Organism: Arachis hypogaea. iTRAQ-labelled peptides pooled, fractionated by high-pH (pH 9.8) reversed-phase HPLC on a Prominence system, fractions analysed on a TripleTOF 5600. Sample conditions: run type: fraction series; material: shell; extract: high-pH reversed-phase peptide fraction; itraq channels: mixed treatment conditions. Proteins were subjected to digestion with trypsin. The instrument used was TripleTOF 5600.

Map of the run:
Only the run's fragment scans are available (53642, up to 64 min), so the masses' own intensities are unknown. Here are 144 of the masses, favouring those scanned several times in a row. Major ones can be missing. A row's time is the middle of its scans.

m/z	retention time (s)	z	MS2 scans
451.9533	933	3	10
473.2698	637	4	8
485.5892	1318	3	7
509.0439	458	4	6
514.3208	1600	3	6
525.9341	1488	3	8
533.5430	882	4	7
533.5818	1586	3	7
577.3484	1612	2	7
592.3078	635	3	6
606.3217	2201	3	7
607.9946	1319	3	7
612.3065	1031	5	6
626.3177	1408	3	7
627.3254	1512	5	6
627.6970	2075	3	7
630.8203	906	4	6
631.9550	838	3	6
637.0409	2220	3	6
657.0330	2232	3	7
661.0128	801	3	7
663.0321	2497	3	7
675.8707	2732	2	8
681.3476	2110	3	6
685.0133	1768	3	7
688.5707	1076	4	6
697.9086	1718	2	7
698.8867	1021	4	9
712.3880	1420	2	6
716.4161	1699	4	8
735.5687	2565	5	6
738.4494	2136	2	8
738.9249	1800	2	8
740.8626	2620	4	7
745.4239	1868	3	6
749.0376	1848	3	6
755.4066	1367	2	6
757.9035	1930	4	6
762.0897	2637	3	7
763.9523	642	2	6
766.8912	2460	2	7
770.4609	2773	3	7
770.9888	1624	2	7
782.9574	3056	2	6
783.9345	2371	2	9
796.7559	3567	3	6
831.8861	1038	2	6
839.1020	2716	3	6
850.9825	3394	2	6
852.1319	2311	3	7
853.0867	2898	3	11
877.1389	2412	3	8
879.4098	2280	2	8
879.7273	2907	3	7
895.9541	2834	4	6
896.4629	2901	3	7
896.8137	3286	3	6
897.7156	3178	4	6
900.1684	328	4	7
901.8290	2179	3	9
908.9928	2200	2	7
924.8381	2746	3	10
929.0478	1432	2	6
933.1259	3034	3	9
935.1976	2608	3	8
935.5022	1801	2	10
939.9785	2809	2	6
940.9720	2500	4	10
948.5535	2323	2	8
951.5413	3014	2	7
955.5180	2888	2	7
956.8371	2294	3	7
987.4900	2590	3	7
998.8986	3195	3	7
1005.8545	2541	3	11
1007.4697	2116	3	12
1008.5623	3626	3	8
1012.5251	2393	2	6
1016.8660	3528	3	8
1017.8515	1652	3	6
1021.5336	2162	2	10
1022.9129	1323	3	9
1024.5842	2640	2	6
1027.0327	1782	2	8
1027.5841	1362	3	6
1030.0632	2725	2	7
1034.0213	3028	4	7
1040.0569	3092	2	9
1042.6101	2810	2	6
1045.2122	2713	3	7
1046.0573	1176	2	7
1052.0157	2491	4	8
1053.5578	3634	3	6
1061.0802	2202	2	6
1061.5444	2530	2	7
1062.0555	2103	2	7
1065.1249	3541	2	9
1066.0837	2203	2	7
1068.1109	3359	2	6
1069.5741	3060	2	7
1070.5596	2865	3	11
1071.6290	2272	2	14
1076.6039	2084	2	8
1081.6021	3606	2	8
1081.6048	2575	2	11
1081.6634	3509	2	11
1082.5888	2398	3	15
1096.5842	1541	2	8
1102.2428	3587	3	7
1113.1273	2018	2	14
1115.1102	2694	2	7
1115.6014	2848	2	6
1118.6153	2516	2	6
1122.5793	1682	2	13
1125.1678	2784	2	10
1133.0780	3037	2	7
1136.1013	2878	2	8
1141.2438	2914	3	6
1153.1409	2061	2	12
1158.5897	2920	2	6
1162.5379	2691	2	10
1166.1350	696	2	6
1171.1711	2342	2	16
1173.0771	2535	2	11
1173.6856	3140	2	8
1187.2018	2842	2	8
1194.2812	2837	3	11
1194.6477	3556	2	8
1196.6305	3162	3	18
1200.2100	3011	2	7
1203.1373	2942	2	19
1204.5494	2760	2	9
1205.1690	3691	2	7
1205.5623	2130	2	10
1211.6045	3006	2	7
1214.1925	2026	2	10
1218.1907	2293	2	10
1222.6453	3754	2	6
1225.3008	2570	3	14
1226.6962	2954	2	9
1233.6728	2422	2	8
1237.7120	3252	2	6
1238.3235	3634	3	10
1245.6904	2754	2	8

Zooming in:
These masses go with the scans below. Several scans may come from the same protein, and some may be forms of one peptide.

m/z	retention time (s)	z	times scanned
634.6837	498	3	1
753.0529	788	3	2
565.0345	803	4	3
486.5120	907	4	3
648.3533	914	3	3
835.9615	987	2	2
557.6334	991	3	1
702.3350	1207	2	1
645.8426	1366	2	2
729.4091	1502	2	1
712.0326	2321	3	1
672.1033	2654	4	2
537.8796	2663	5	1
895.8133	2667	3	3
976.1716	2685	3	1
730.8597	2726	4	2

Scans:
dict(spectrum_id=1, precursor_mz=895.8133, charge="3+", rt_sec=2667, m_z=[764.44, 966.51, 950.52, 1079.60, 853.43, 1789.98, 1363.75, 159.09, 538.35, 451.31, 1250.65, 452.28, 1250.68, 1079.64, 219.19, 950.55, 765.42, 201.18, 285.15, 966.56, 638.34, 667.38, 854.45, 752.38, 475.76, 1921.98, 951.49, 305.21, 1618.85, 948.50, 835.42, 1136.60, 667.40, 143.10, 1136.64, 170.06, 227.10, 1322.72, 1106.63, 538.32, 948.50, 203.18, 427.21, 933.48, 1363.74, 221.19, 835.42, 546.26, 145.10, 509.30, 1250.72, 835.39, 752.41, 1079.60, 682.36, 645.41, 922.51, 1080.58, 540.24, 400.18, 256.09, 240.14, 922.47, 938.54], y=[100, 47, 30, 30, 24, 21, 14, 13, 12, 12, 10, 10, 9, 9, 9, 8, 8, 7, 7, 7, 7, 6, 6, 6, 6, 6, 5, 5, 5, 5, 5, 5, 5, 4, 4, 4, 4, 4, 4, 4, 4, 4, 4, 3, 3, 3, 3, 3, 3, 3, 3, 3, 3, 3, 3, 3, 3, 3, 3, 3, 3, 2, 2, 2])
Peptide call: (itraq8)-FGENTIIGNIDTGVWPESK(itraq8)
Estimated probability: 99%
Protein: Subtilisin-like protease (Ahy_B04g073476, A0A444ZQH8)
Peak labels:
159.09,immonium W
227.10,internal PE
285.15,internal IGN
400.18,internal GNID
451.31,y1
452.28,b1
475.76,y5^2+
509.30,b2
538.35,y2
638.34,b3
667.40,y3
752.38,b4
764.44,y4
835.42,b5-H2O
853.43,b5
933.48,y5-NH3
948.50,b6-H2O
950.52,y5
966.51,b6
1079.60,b7
1080.58,y17-NH3^2+
1106.63,y7
1136.64,b8
1250.68,b9
1363.75,b10
1618.85,b13-H2O
1921.98,b15

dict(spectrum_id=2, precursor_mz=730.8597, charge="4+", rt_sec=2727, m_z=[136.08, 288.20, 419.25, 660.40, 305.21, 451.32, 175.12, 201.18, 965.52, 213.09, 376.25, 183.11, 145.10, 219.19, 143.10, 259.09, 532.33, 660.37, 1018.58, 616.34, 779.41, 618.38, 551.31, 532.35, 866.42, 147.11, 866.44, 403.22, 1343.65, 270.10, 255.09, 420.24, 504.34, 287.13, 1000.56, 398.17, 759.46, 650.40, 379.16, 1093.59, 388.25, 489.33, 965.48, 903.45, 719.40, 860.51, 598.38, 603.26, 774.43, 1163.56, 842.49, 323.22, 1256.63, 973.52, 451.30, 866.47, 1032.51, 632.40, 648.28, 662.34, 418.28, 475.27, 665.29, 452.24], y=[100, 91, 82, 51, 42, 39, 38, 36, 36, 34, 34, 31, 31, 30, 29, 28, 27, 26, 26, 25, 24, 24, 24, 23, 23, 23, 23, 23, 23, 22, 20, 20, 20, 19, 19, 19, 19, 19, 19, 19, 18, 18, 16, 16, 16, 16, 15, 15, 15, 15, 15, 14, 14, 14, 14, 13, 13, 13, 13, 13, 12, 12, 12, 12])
Peptide call: (itraq8)-M(ox)VVSTYQAASGAGAAAMEELEQQTR selected as M+1
Estimated probability: 50%
Protein: aspartate-semialdehyde dehydrogenase (Ahy_A03g010781, A0A445DNJ6), if the peptide is right
Peak labels:
136.08,immonium Y
175.12,y1
452.24,b1
551.31,b2
719.40,b4-H2O
903.45,y7
1032.51,y8
1163.56,y9

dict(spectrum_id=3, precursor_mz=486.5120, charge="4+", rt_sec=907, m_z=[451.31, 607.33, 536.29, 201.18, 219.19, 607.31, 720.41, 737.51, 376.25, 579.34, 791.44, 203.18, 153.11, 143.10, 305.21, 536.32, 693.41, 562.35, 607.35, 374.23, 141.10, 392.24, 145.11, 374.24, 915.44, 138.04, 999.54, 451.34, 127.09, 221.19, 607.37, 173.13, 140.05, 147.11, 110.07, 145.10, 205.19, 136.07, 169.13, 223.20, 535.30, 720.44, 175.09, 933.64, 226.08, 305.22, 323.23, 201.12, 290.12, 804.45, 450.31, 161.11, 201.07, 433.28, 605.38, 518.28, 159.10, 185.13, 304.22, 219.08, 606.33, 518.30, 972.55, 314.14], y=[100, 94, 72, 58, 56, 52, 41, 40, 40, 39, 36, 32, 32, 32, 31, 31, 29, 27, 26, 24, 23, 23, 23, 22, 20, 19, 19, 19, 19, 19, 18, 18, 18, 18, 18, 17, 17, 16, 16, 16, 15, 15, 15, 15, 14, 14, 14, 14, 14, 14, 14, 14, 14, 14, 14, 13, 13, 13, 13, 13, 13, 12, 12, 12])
Peptide call: (itraq8)-SSGALAMSLQNQK(itraq8)
Estimated probability: 99%
Protein: Subtilisin-like protease (Ahy_B04g073476, A0A444ZQH8)
Peak labels:
290.12,internal AMS
392.24,b1
451.31,y1
518.28,b3-H2O
536.29,b3
562.35,y2-NH3
607.33,b4
693.41,y3
720.41,b5
791.44,b6
804.45,y4-NH3

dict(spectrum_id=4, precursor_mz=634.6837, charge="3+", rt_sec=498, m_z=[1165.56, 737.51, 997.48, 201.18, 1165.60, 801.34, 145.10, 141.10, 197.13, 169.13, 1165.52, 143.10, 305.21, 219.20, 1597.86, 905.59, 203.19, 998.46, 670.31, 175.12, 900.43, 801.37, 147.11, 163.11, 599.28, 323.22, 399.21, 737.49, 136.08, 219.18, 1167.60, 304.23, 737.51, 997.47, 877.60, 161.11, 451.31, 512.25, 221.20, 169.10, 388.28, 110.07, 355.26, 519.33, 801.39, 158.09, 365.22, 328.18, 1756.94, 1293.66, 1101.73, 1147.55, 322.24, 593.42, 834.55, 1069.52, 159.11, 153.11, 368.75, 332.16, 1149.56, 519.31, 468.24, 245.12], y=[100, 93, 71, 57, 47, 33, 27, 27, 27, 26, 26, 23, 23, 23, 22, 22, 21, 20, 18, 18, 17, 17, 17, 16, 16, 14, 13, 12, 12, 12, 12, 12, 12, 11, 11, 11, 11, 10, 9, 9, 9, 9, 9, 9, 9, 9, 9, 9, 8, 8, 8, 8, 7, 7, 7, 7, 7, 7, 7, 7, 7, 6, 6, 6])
Peptide call: (itraq8)-K(itraq8)PAPVMASYSSR
Estimated probability: 99%
Protein: Subtilisin-like protease (Ahy_B04g073476, A0A444ZQH8)
Peak labels:
136.08,immonium Y
158.09,y1-NH3
175.12,y1
245.12,y2-NH3
365.22,internal PAPV
512.25,y4
599.28,y5
670.31,y6
737.51,b1
801.34,y7
877.60,a3
900.43,y8
905.59,b3
997.48,y9
1101.73,b5
1147.55,y11-H2O
1165.56,y11

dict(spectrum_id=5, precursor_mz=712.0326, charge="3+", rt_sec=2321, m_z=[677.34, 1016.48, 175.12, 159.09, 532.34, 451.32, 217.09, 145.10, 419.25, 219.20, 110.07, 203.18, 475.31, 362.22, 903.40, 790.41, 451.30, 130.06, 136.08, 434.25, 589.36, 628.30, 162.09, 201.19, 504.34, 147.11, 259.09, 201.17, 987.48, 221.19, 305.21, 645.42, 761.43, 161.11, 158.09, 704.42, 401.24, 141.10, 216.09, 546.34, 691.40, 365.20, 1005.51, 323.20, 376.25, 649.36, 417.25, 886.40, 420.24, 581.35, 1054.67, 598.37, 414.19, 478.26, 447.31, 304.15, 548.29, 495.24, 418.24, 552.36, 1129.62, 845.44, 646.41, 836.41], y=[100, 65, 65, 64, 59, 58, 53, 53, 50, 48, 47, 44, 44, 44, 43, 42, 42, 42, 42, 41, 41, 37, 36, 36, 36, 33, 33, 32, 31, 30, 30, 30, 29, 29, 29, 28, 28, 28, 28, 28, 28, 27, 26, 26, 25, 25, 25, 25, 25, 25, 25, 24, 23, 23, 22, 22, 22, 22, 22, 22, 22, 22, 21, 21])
Peptide call: (itraq8)-ENELQSIIQENDELR
Estimated probability: 98%
Protein: WEB family protein (Ahy_B03g067580, A0A445A763)
Peak labels:
158.09,y1-NH3
175.12,y1
305.21,intact tag
417.25,y3
434.25,b1
548.29,b2
628.30,y5-H2O
649.36,a3
677.34,b3
790.41,b4
886.40,y7-NH3
1005.51,b6

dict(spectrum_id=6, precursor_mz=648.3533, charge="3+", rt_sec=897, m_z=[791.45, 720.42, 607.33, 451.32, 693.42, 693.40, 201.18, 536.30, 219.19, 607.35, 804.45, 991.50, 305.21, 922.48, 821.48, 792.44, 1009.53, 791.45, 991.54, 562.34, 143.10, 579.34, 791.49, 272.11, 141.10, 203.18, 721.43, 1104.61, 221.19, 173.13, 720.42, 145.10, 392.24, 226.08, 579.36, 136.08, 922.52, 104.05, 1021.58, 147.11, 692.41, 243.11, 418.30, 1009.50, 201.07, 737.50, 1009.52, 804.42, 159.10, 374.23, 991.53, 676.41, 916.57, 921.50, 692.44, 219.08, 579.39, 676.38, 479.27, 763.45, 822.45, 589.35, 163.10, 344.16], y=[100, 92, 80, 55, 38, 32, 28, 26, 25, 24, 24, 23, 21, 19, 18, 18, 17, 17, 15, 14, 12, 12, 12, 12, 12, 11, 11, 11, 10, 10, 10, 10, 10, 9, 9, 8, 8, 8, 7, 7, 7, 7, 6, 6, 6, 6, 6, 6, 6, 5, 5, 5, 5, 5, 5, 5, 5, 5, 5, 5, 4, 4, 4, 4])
Same neutral mass as scan 3, at another charge and at about the same time. Shared peaks include scan 3's b1, b3, b4, b5, b6, y1 and y3.
Peptide call: (itraq8)-SSGALAMSLQNQK(itraq8)
Estimated probability: 99%
Protein: Subtilisin-like protease (Ahy_B04g073476, A0A444ZQH8)
Peak labels:
104.05,immonium M
305.21,intact tag
392.24,b1
451.32,y1
479.27,b2
536.30,b3
579.34,a4
579.39,y2
607.33,b4
693.42,y3
720.42,b5
791.45,b6
804.45,y4-NH3
821.48,y4
922.48,b7
991.53,b8-H2O
1009.53,b8
1021.58,y6
1104.61,b9-H2O

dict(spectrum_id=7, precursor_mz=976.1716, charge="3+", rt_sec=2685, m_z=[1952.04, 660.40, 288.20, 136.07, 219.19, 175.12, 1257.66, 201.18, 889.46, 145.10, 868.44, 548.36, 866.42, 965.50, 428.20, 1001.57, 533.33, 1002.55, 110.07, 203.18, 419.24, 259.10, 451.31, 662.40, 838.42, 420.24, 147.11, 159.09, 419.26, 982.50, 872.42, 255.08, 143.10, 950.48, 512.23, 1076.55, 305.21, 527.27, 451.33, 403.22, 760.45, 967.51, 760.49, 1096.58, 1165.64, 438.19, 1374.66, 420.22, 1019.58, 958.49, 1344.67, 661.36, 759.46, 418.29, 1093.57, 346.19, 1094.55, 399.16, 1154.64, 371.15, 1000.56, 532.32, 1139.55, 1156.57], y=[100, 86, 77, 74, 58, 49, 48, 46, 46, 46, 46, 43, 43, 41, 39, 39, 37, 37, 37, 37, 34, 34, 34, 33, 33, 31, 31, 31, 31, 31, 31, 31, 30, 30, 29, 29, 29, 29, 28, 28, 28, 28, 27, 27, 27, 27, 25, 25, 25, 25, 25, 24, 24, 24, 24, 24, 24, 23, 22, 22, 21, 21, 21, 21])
Peptide call: unidentified

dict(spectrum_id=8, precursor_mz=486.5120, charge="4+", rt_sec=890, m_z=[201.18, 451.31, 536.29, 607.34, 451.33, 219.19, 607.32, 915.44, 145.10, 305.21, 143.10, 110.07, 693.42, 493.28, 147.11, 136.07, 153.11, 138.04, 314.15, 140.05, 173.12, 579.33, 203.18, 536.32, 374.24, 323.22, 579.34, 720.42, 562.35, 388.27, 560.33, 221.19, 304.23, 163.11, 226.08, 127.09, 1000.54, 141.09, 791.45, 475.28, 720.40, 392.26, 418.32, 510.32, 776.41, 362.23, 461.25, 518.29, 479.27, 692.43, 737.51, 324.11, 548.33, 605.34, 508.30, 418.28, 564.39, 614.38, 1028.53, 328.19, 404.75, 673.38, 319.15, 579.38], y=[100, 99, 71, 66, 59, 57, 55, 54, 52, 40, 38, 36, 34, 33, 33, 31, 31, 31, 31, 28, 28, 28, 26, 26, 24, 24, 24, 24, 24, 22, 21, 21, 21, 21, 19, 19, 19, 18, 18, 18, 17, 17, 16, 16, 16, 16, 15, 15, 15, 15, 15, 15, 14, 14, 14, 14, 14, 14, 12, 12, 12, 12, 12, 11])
Same precursor as scan 3 and at about the same time. Recurring here: that scan's b3, b4, b5, b6 and y3.
Peptide call: (itraq8)-SSGALAMSLQNQK(itraq8)
Estimated probability: 99%
Protein: Subtilisin-like protease (Ahy_B04g073476, A0A444ZQH8)
Peak labels:
305.21,intact tag
479.27,b2
508.30,a3
518.29,b3-H2O
536.29,b3
562.35,y2-NH3
579.34,a4
579.38,y2
607.34,b4
693.42,y3
720.42,b5
791.45,b6

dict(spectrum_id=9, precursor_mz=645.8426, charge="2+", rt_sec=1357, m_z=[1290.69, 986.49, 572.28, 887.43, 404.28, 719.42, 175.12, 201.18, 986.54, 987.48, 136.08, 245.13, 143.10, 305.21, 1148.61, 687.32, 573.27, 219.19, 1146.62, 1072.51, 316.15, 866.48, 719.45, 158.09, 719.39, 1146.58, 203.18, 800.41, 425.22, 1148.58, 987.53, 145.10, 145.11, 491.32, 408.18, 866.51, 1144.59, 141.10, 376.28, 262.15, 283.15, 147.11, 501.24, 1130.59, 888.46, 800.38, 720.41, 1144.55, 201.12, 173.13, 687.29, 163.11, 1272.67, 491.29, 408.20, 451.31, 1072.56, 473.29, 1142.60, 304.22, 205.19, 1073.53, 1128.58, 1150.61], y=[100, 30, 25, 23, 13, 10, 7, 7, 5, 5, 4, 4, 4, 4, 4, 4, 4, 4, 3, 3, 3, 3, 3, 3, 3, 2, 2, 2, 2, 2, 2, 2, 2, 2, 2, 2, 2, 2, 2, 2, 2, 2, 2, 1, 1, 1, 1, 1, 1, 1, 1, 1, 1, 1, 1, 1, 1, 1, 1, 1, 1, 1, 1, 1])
Peptide call: (itraq8)-VSLDFYSR
Estimated probability: 99%
Protein: Lactoylglutathione lyase (Ahy_B03g068572, A0A445AAF6)
Peak labels:
136.08,immonium Y
158.09,y1-NH3
175.12,y1
245.13,y2-NH3
262.15,y2
305.21,intact tag
316.15,internal SLD
404.28,b1
408.18,y3-NH3
425.22,y3
473.29,b2-H2O
491.32,b2
572.28,y4
687.32,y5
719.42,b4
800.41,y6
866.48,b5
887.43,y7

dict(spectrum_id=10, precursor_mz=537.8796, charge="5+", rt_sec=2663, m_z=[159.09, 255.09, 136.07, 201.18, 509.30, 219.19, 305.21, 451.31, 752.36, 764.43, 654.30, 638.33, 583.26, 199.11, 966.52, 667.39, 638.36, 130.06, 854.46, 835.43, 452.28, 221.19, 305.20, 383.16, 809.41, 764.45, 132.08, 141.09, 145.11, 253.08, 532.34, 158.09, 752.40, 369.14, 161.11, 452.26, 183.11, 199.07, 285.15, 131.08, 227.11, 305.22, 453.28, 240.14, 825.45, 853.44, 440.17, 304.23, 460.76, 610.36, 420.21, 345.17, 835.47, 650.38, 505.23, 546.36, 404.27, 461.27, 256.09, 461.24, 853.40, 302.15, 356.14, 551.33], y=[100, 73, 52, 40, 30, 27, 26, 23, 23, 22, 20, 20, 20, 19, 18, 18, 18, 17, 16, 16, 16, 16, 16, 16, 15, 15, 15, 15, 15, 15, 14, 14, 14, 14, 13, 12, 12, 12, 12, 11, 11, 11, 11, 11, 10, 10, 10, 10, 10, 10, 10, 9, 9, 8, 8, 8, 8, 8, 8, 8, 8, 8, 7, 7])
The same neutral mass as scan 1, at another charge and at about the same time. Shared peaks include that scan's b1, b2, b4, b5, b6, y1, y3 and y4.
Peptide call: (itraq8)-FGENTIIGNIDTGVWPESK(itraq8)
Estimated probability: 90%
Protein: Subtilisin-like protease (Ahy_B04g073476, A0A444ZQH8)
Peak labels:
159.09,immonium W
451.31,y1
452.28,b1
509.30,b2
610.36,a3
650.38,y3-NH3
667.39,y3
752.40,b4
764.45,y4
835.43,b5-H2O
853.44,b5
966.52,b6

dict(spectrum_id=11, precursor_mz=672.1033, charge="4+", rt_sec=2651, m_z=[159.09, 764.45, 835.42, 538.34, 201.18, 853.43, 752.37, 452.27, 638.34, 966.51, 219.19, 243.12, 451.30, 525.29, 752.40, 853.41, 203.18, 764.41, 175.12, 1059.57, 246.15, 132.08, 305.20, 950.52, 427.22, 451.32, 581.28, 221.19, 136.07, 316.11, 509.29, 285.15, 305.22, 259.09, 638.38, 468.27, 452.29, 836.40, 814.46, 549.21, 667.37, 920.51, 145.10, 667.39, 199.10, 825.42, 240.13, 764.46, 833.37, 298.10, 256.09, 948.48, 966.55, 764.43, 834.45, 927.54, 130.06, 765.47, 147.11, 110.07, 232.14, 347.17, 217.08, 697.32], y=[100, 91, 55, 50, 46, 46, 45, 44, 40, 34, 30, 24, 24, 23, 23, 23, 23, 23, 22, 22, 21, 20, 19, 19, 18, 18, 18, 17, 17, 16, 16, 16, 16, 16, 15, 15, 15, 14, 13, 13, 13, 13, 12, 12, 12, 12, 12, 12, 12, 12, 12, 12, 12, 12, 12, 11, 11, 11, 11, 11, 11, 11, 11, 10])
Same neutral mass as scan 10, at another charge and at about the same time. Recurring here: scan 10's b1, b2, b4, b5, b6, y1, y3 and y4.
Peptide call: (itraq8)-FGENTIIGNIDTGVWPESK(itraq8)
Estimated probability: 99%
Protein: Subtilisin-like protease (Ahy_B04g073476, A0A444ZQH8)
Peak labels:
159.09,immonium W
285.15,internal IGN
451.32,y1
452.29,b1
509.29,b2
525.29,y6^2+
538.34,y2
638.34,b3
667.39,y3
752.40,b4
764.45,y4
835.42,b5-H2O
836.40,b5-NH3
853.43,b5
950.52,y5
966.51,b6

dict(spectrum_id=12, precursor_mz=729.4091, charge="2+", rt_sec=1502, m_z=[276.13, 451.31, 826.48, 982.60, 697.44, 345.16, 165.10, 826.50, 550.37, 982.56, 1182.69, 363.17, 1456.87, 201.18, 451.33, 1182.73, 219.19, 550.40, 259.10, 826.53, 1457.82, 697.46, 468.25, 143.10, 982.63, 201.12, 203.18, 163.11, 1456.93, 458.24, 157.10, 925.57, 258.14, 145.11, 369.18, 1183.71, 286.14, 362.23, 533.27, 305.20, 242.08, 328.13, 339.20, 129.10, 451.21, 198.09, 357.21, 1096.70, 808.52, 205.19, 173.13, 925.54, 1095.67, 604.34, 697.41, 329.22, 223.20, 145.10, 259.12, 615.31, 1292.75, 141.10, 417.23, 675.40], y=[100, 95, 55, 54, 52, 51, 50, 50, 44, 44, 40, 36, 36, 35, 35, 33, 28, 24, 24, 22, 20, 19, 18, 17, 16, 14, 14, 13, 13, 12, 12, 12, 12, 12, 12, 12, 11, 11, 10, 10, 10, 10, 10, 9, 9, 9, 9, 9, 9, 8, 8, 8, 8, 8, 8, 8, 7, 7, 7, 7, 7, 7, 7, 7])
Peptide call: FQSLGVEFVK(itraq8)
Estimated probability: 99%
Protein: Lactoylglutathione lyase (Ahy_B03g068572, A0A445AAF6)
Peak labels:
276.13,b2
286.14,internal GVE
345.16,b3-H2O
357.21,internal SLGV
363.17,b3
458.24,b4-H2O
533.27,b5
550.40,y2
615.31,b6-NH3
697.46,y3
826.50,y4
925.57,y5
982.60,y6
1095.67,y7
1182.69,y8
1292.75,y9-H2O
1457.82,parent

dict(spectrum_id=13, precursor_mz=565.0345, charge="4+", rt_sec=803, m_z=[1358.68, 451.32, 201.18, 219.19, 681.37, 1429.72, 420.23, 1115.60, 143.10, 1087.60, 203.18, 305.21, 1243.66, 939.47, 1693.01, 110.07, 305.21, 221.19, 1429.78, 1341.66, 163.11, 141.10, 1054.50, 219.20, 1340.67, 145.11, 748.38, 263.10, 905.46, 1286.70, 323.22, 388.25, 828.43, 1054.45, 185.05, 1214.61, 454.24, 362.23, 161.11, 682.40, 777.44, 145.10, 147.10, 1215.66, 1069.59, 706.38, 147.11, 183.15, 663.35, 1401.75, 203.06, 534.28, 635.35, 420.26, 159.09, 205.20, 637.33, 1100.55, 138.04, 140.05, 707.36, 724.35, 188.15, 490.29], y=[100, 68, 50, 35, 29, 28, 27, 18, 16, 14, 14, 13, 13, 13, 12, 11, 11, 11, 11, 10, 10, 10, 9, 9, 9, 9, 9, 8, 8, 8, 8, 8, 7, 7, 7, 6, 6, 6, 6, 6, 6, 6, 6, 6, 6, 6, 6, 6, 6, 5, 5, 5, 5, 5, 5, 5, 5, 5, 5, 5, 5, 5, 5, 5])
Peptide call: (itraq8)-DNTNRPIQDAFDDK(itraq8)
Estimated probability: 99%
Protein: Subtilisin-like protease (Ahy_B04g073476, A0A444ZQH8)
Peak labels:
305.21,intact tag
420.23,b1
451.32,y1
534.28,b2
663.35,y3-H2O
681.37,y3
828.43,y4
905.46,b5
1087.60,a7
1115.60,b7
1215.66,a8
1243.66,b8
1340.67,b9-H2O
1341.66,b9-NH3
1358.68,b9
1429.72,b10

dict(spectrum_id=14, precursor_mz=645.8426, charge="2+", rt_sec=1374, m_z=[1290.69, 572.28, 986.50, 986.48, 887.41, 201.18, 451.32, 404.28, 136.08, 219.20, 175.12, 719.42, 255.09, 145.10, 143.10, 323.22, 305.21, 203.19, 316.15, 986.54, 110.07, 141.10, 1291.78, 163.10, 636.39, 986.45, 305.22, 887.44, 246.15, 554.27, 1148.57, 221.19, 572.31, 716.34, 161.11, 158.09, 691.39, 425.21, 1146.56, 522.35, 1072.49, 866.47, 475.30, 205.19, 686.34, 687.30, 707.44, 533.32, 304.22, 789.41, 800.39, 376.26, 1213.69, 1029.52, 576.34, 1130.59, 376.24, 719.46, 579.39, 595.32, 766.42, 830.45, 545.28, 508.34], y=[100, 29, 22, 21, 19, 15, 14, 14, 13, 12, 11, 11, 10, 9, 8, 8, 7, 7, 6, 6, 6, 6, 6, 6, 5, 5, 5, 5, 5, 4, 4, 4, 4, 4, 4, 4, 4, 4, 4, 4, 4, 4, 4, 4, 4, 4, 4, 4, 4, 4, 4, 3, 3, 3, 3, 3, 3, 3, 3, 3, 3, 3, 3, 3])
The same precursor as scan 9 and at about the same time. The peaks in common include scan 9's b1, b4, y1, y3, y4 and y6.
Peptide call: (itraq8)-VSLDFYSR
Estimated probability: 99%
Protein: Lactoylglutathione lyase (Ahy_B03g068572, A0A445AAF6)
Peak labels:
136.08,immonium Y
158.09,y1-NH3
175.12,y1
404.28,b1
425.21,y3
554.27,y4-H2O
572.28,y4
719.42,b4
800.39,y6
1290.69,parent

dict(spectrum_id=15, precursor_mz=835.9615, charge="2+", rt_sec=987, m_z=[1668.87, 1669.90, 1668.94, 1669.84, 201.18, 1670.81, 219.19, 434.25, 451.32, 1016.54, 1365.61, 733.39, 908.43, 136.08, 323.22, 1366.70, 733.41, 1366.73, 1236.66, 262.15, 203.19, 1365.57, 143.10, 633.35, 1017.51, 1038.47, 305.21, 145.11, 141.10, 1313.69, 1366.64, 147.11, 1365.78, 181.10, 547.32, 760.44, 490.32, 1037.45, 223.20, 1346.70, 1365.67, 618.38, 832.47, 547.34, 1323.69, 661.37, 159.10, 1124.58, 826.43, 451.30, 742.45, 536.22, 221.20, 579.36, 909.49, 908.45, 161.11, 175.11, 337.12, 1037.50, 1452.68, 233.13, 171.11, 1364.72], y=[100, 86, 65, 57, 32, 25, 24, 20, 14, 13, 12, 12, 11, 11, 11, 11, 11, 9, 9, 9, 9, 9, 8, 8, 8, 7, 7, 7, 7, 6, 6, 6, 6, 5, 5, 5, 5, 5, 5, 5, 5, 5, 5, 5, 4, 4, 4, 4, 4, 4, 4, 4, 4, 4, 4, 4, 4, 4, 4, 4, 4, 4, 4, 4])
Peptide call: (itraq8)-EIADVQEMK(itraq8)
Estimated probability: 90%
Protein: ATP synthase subunit d, mitochondrial (Ahy_A09g041504, A0A444XT34)
Peak labels:
305.21,intact tag
434.25,b1
451.32,y1
547.34,b2
618.38,b3
733.39,b4
832.47,b5
1124.58,y7

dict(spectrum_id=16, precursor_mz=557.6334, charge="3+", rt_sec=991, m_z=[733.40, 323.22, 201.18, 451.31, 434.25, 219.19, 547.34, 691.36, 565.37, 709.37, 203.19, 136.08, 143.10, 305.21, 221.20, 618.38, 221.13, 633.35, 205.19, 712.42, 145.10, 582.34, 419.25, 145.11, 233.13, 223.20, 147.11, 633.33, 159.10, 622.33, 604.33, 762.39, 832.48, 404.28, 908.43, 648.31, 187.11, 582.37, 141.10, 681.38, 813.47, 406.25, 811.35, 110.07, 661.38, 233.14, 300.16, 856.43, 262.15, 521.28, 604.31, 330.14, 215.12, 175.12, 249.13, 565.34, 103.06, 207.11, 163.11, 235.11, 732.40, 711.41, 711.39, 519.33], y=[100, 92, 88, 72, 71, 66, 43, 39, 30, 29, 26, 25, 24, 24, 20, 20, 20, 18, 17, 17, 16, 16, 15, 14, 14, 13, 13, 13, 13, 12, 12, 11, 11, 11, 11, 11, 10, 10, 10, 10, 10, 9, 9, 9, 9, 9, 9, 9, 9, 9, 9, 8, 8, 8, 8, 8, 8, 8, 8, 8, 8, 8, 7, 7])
Same neutral mass as scan 15, in a different charge state and at about the same time. Shared peaks include scan 15's b1, b2, b3, b4, b5 and y1.
Peptide call: (itraq8)-EIADVQEMK(itraq8)
Estimated probability: 99%
Protein: ATP synthase subunit d, mitochondrial (Ahy_A09g041504, A0A444XT34)
Peak labels:
300.16,internal IAD
406.25,a1
434.25,b1
451.31,y1
547.34,b2
565.34,y2-NH3
582.37,y2
618.38,b3
711.41,y3
733.40,b4
832.48,b5

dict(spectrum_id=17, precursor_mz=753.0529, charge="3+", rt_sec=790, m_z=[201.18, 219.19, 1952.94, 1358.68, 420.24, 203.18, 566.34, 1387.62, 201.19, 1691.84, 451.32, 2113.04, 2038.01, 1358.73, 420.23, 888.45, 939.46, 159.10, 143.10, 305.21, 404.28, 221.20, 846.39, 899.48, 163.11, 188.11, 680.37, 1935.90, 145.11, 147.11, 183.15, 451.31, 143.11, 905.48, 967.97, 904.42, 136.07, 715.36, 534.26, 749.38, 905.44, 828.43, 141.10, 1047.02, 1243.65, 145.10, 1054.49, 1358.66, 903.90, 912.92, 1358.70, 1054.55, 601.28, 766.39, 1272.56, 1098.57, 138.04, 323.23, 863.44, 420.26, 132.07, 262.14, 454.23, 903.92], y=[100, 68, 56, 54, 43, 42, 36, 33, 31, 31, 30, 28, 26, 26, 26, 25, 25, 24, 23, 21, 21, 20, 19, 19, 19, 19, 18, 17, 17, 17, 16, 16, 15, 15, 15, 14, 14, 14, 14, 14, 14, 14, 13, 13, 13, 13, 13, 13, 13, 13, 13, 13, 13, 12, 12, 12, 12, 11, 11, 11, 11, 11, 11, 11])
Same neutral mass as scan 13, at another charge and at about the same time. Recurring here: scan 13's b1, b5, b8, b9, y1 and y4.
Peptide call: (itraq8)-DNTNRPIQDAFDDK(itraq8)
Estimated probability: 99%
Protein: Subtilisin-like protease (Ahy_B04g073476, A0A444ZQH8)
Peak labels:
420.24,b1
451.32,y1
566.34,y2
715.36,b10^2+
749.38,b4
828.43,y4
888.45,b5-NH3
899.48,y5
903.92,b13^2+
905.48,b5
1098.57,b7-NH3
1243.65,b8
1358.70,b9
1691.84,b12

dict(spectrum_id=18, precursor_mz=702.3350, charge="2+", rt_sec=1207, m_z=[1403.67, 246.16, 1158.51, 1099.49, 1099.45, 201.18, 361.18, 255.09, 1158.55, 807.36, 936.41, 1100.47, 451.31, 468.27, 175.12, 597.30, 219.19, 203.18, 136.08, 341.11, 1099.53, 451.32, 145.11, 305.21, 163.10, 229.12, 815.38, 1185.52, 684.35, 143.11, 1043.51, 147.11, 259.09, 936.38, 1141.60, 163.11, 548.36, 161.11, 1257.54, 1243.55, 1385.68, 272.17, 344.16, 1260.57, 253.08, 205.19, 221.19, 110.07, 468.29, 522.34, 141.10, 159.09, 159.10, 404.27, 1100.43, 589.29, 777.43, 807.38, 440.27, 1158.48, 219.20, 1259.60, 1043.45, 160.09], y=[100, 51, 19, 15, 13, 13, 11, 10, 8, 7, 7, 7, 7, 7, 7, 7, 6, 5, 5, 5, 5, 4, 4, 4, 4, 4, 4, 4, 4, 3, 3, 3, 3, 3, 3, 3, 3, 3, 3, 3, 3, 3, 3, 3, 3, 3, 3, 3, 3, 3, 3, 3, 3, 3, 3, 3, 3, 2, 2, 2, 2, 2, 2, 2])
Peptide call: (itraq8)-YESMLDDAR
Estimated probability: 99%
Protein: WEB family protein (Ahy_B03g067580, A0A445A763)
Peak labels:
136.08,immonium Y
175.12,y1
229.12,y2-NH3
246.16,y2
305.21,intact tag
344.16,y3-NH3
361.18,y3
440.27,a1
468.27,b1
589.29,y5
597.30,b2
684.35,b3
807.36,y7
815.38,b4
936.41,y8
1043.51,b6
1158.51,b7
1403.67,parent

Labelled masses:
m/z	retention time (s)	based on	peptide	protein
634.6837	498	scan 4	(itraq8)-K(itraq8)PAPVMASYSSR	Subtilisin-like protease (A0A444ZQH8)
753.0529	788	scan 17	(itraq8)-DNTNRPIQDAFDDK(itraq8)	Subtilisin-like protease (A0A444ZQH8)
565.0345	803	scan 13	(itraq8)-DNTNRPIQDAFDDK(itraq8)	Subtilisin-like protease (A0A444ZQH8)
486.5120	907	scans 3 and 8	(itraq8)-SSGALAMSLQNQK(itraq8)	Subtilisin-like protease (A0A444ZQH8)
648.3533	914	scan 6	(itraq8)-SSGALAMSLQNQK(itraq8)	Subtilisin-like protease (A0A444ZQH8)
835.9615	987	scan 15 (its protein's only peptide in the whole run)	(itraq8)-EIADVQEMK(itraq8)	ATP synthase subunit d, mitochondrial (A0A444XT34) (rests on one peptide)
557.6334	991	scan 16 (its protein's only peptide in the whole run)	(itraq8)-EIADVQEMK(itraq8)	ATP synthase subunit d, mitochondrial (A0A444XT34) (rests on one peptide)
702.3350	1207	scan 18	(itraq8)-YESMLDDAR	WEB family protein (A0A445A763)
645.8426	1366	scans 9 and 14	(itraq8)-VSLDFYSR	Lactoylglutathione lyase (A0A445AAF6)
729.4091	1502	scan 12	FQSLGVEFVK(itraq8)	Lactoylglutathione lyase (A0A445AAF6)
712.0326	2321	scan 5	(itraq8)-ENELQSIIQENDELR	WEB family protein (A0A445A763)
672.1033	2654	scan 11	(itraq8)-FGENTIIGNIDTGVWPESK(itraq8)	Subtilisin-like protease (A0A444ZQH8)
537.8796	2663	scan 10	(itraq8)-FGENTIIGNIDTGVWPESK(itraq8)	Subtilisin-like protease (A0A444ZQH8)
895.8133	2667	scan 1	(itraq8)-FGENTIIGNIDTGVWPESK(itraq8)	Subtilisin-like protease (A0A444ZQH8)
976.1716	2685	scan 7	unknown	-
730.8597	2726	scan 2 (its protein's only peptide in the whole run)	(itraq8)-M(ox)VVSTYQAASGAGAAAMEELEQQTR selected as M+1 (uncertain)	aspartate-semialdehyde dehydrogenase (A0A445DNJ6), if the peptide is right (rests on one peptide)

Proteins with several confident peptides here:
- Scans 1, 3, 4, 6, 8, 10, 11, 13 and 17: 4 peptides of Subtilisin-like protease (Ahy_B04g073476, A0A444ZQH8). These scans cover residues 135-153, 439-451, 524-535 and 622-635 of its 798 residues.
- Scans 5 and 18: 2 peptides of WEB family protein (Ahy_B03g067580, A0A445A763). These scans cover residues 510-518 and 627-641 of its 847 residues.
- Scans 9, 12 and 14: 2 peptides of Lactoylglutathione lyase (Ahy_B03g068572, A0A445AAF6). These scans cover residues 92-99 and 191-200 of its 237 residues.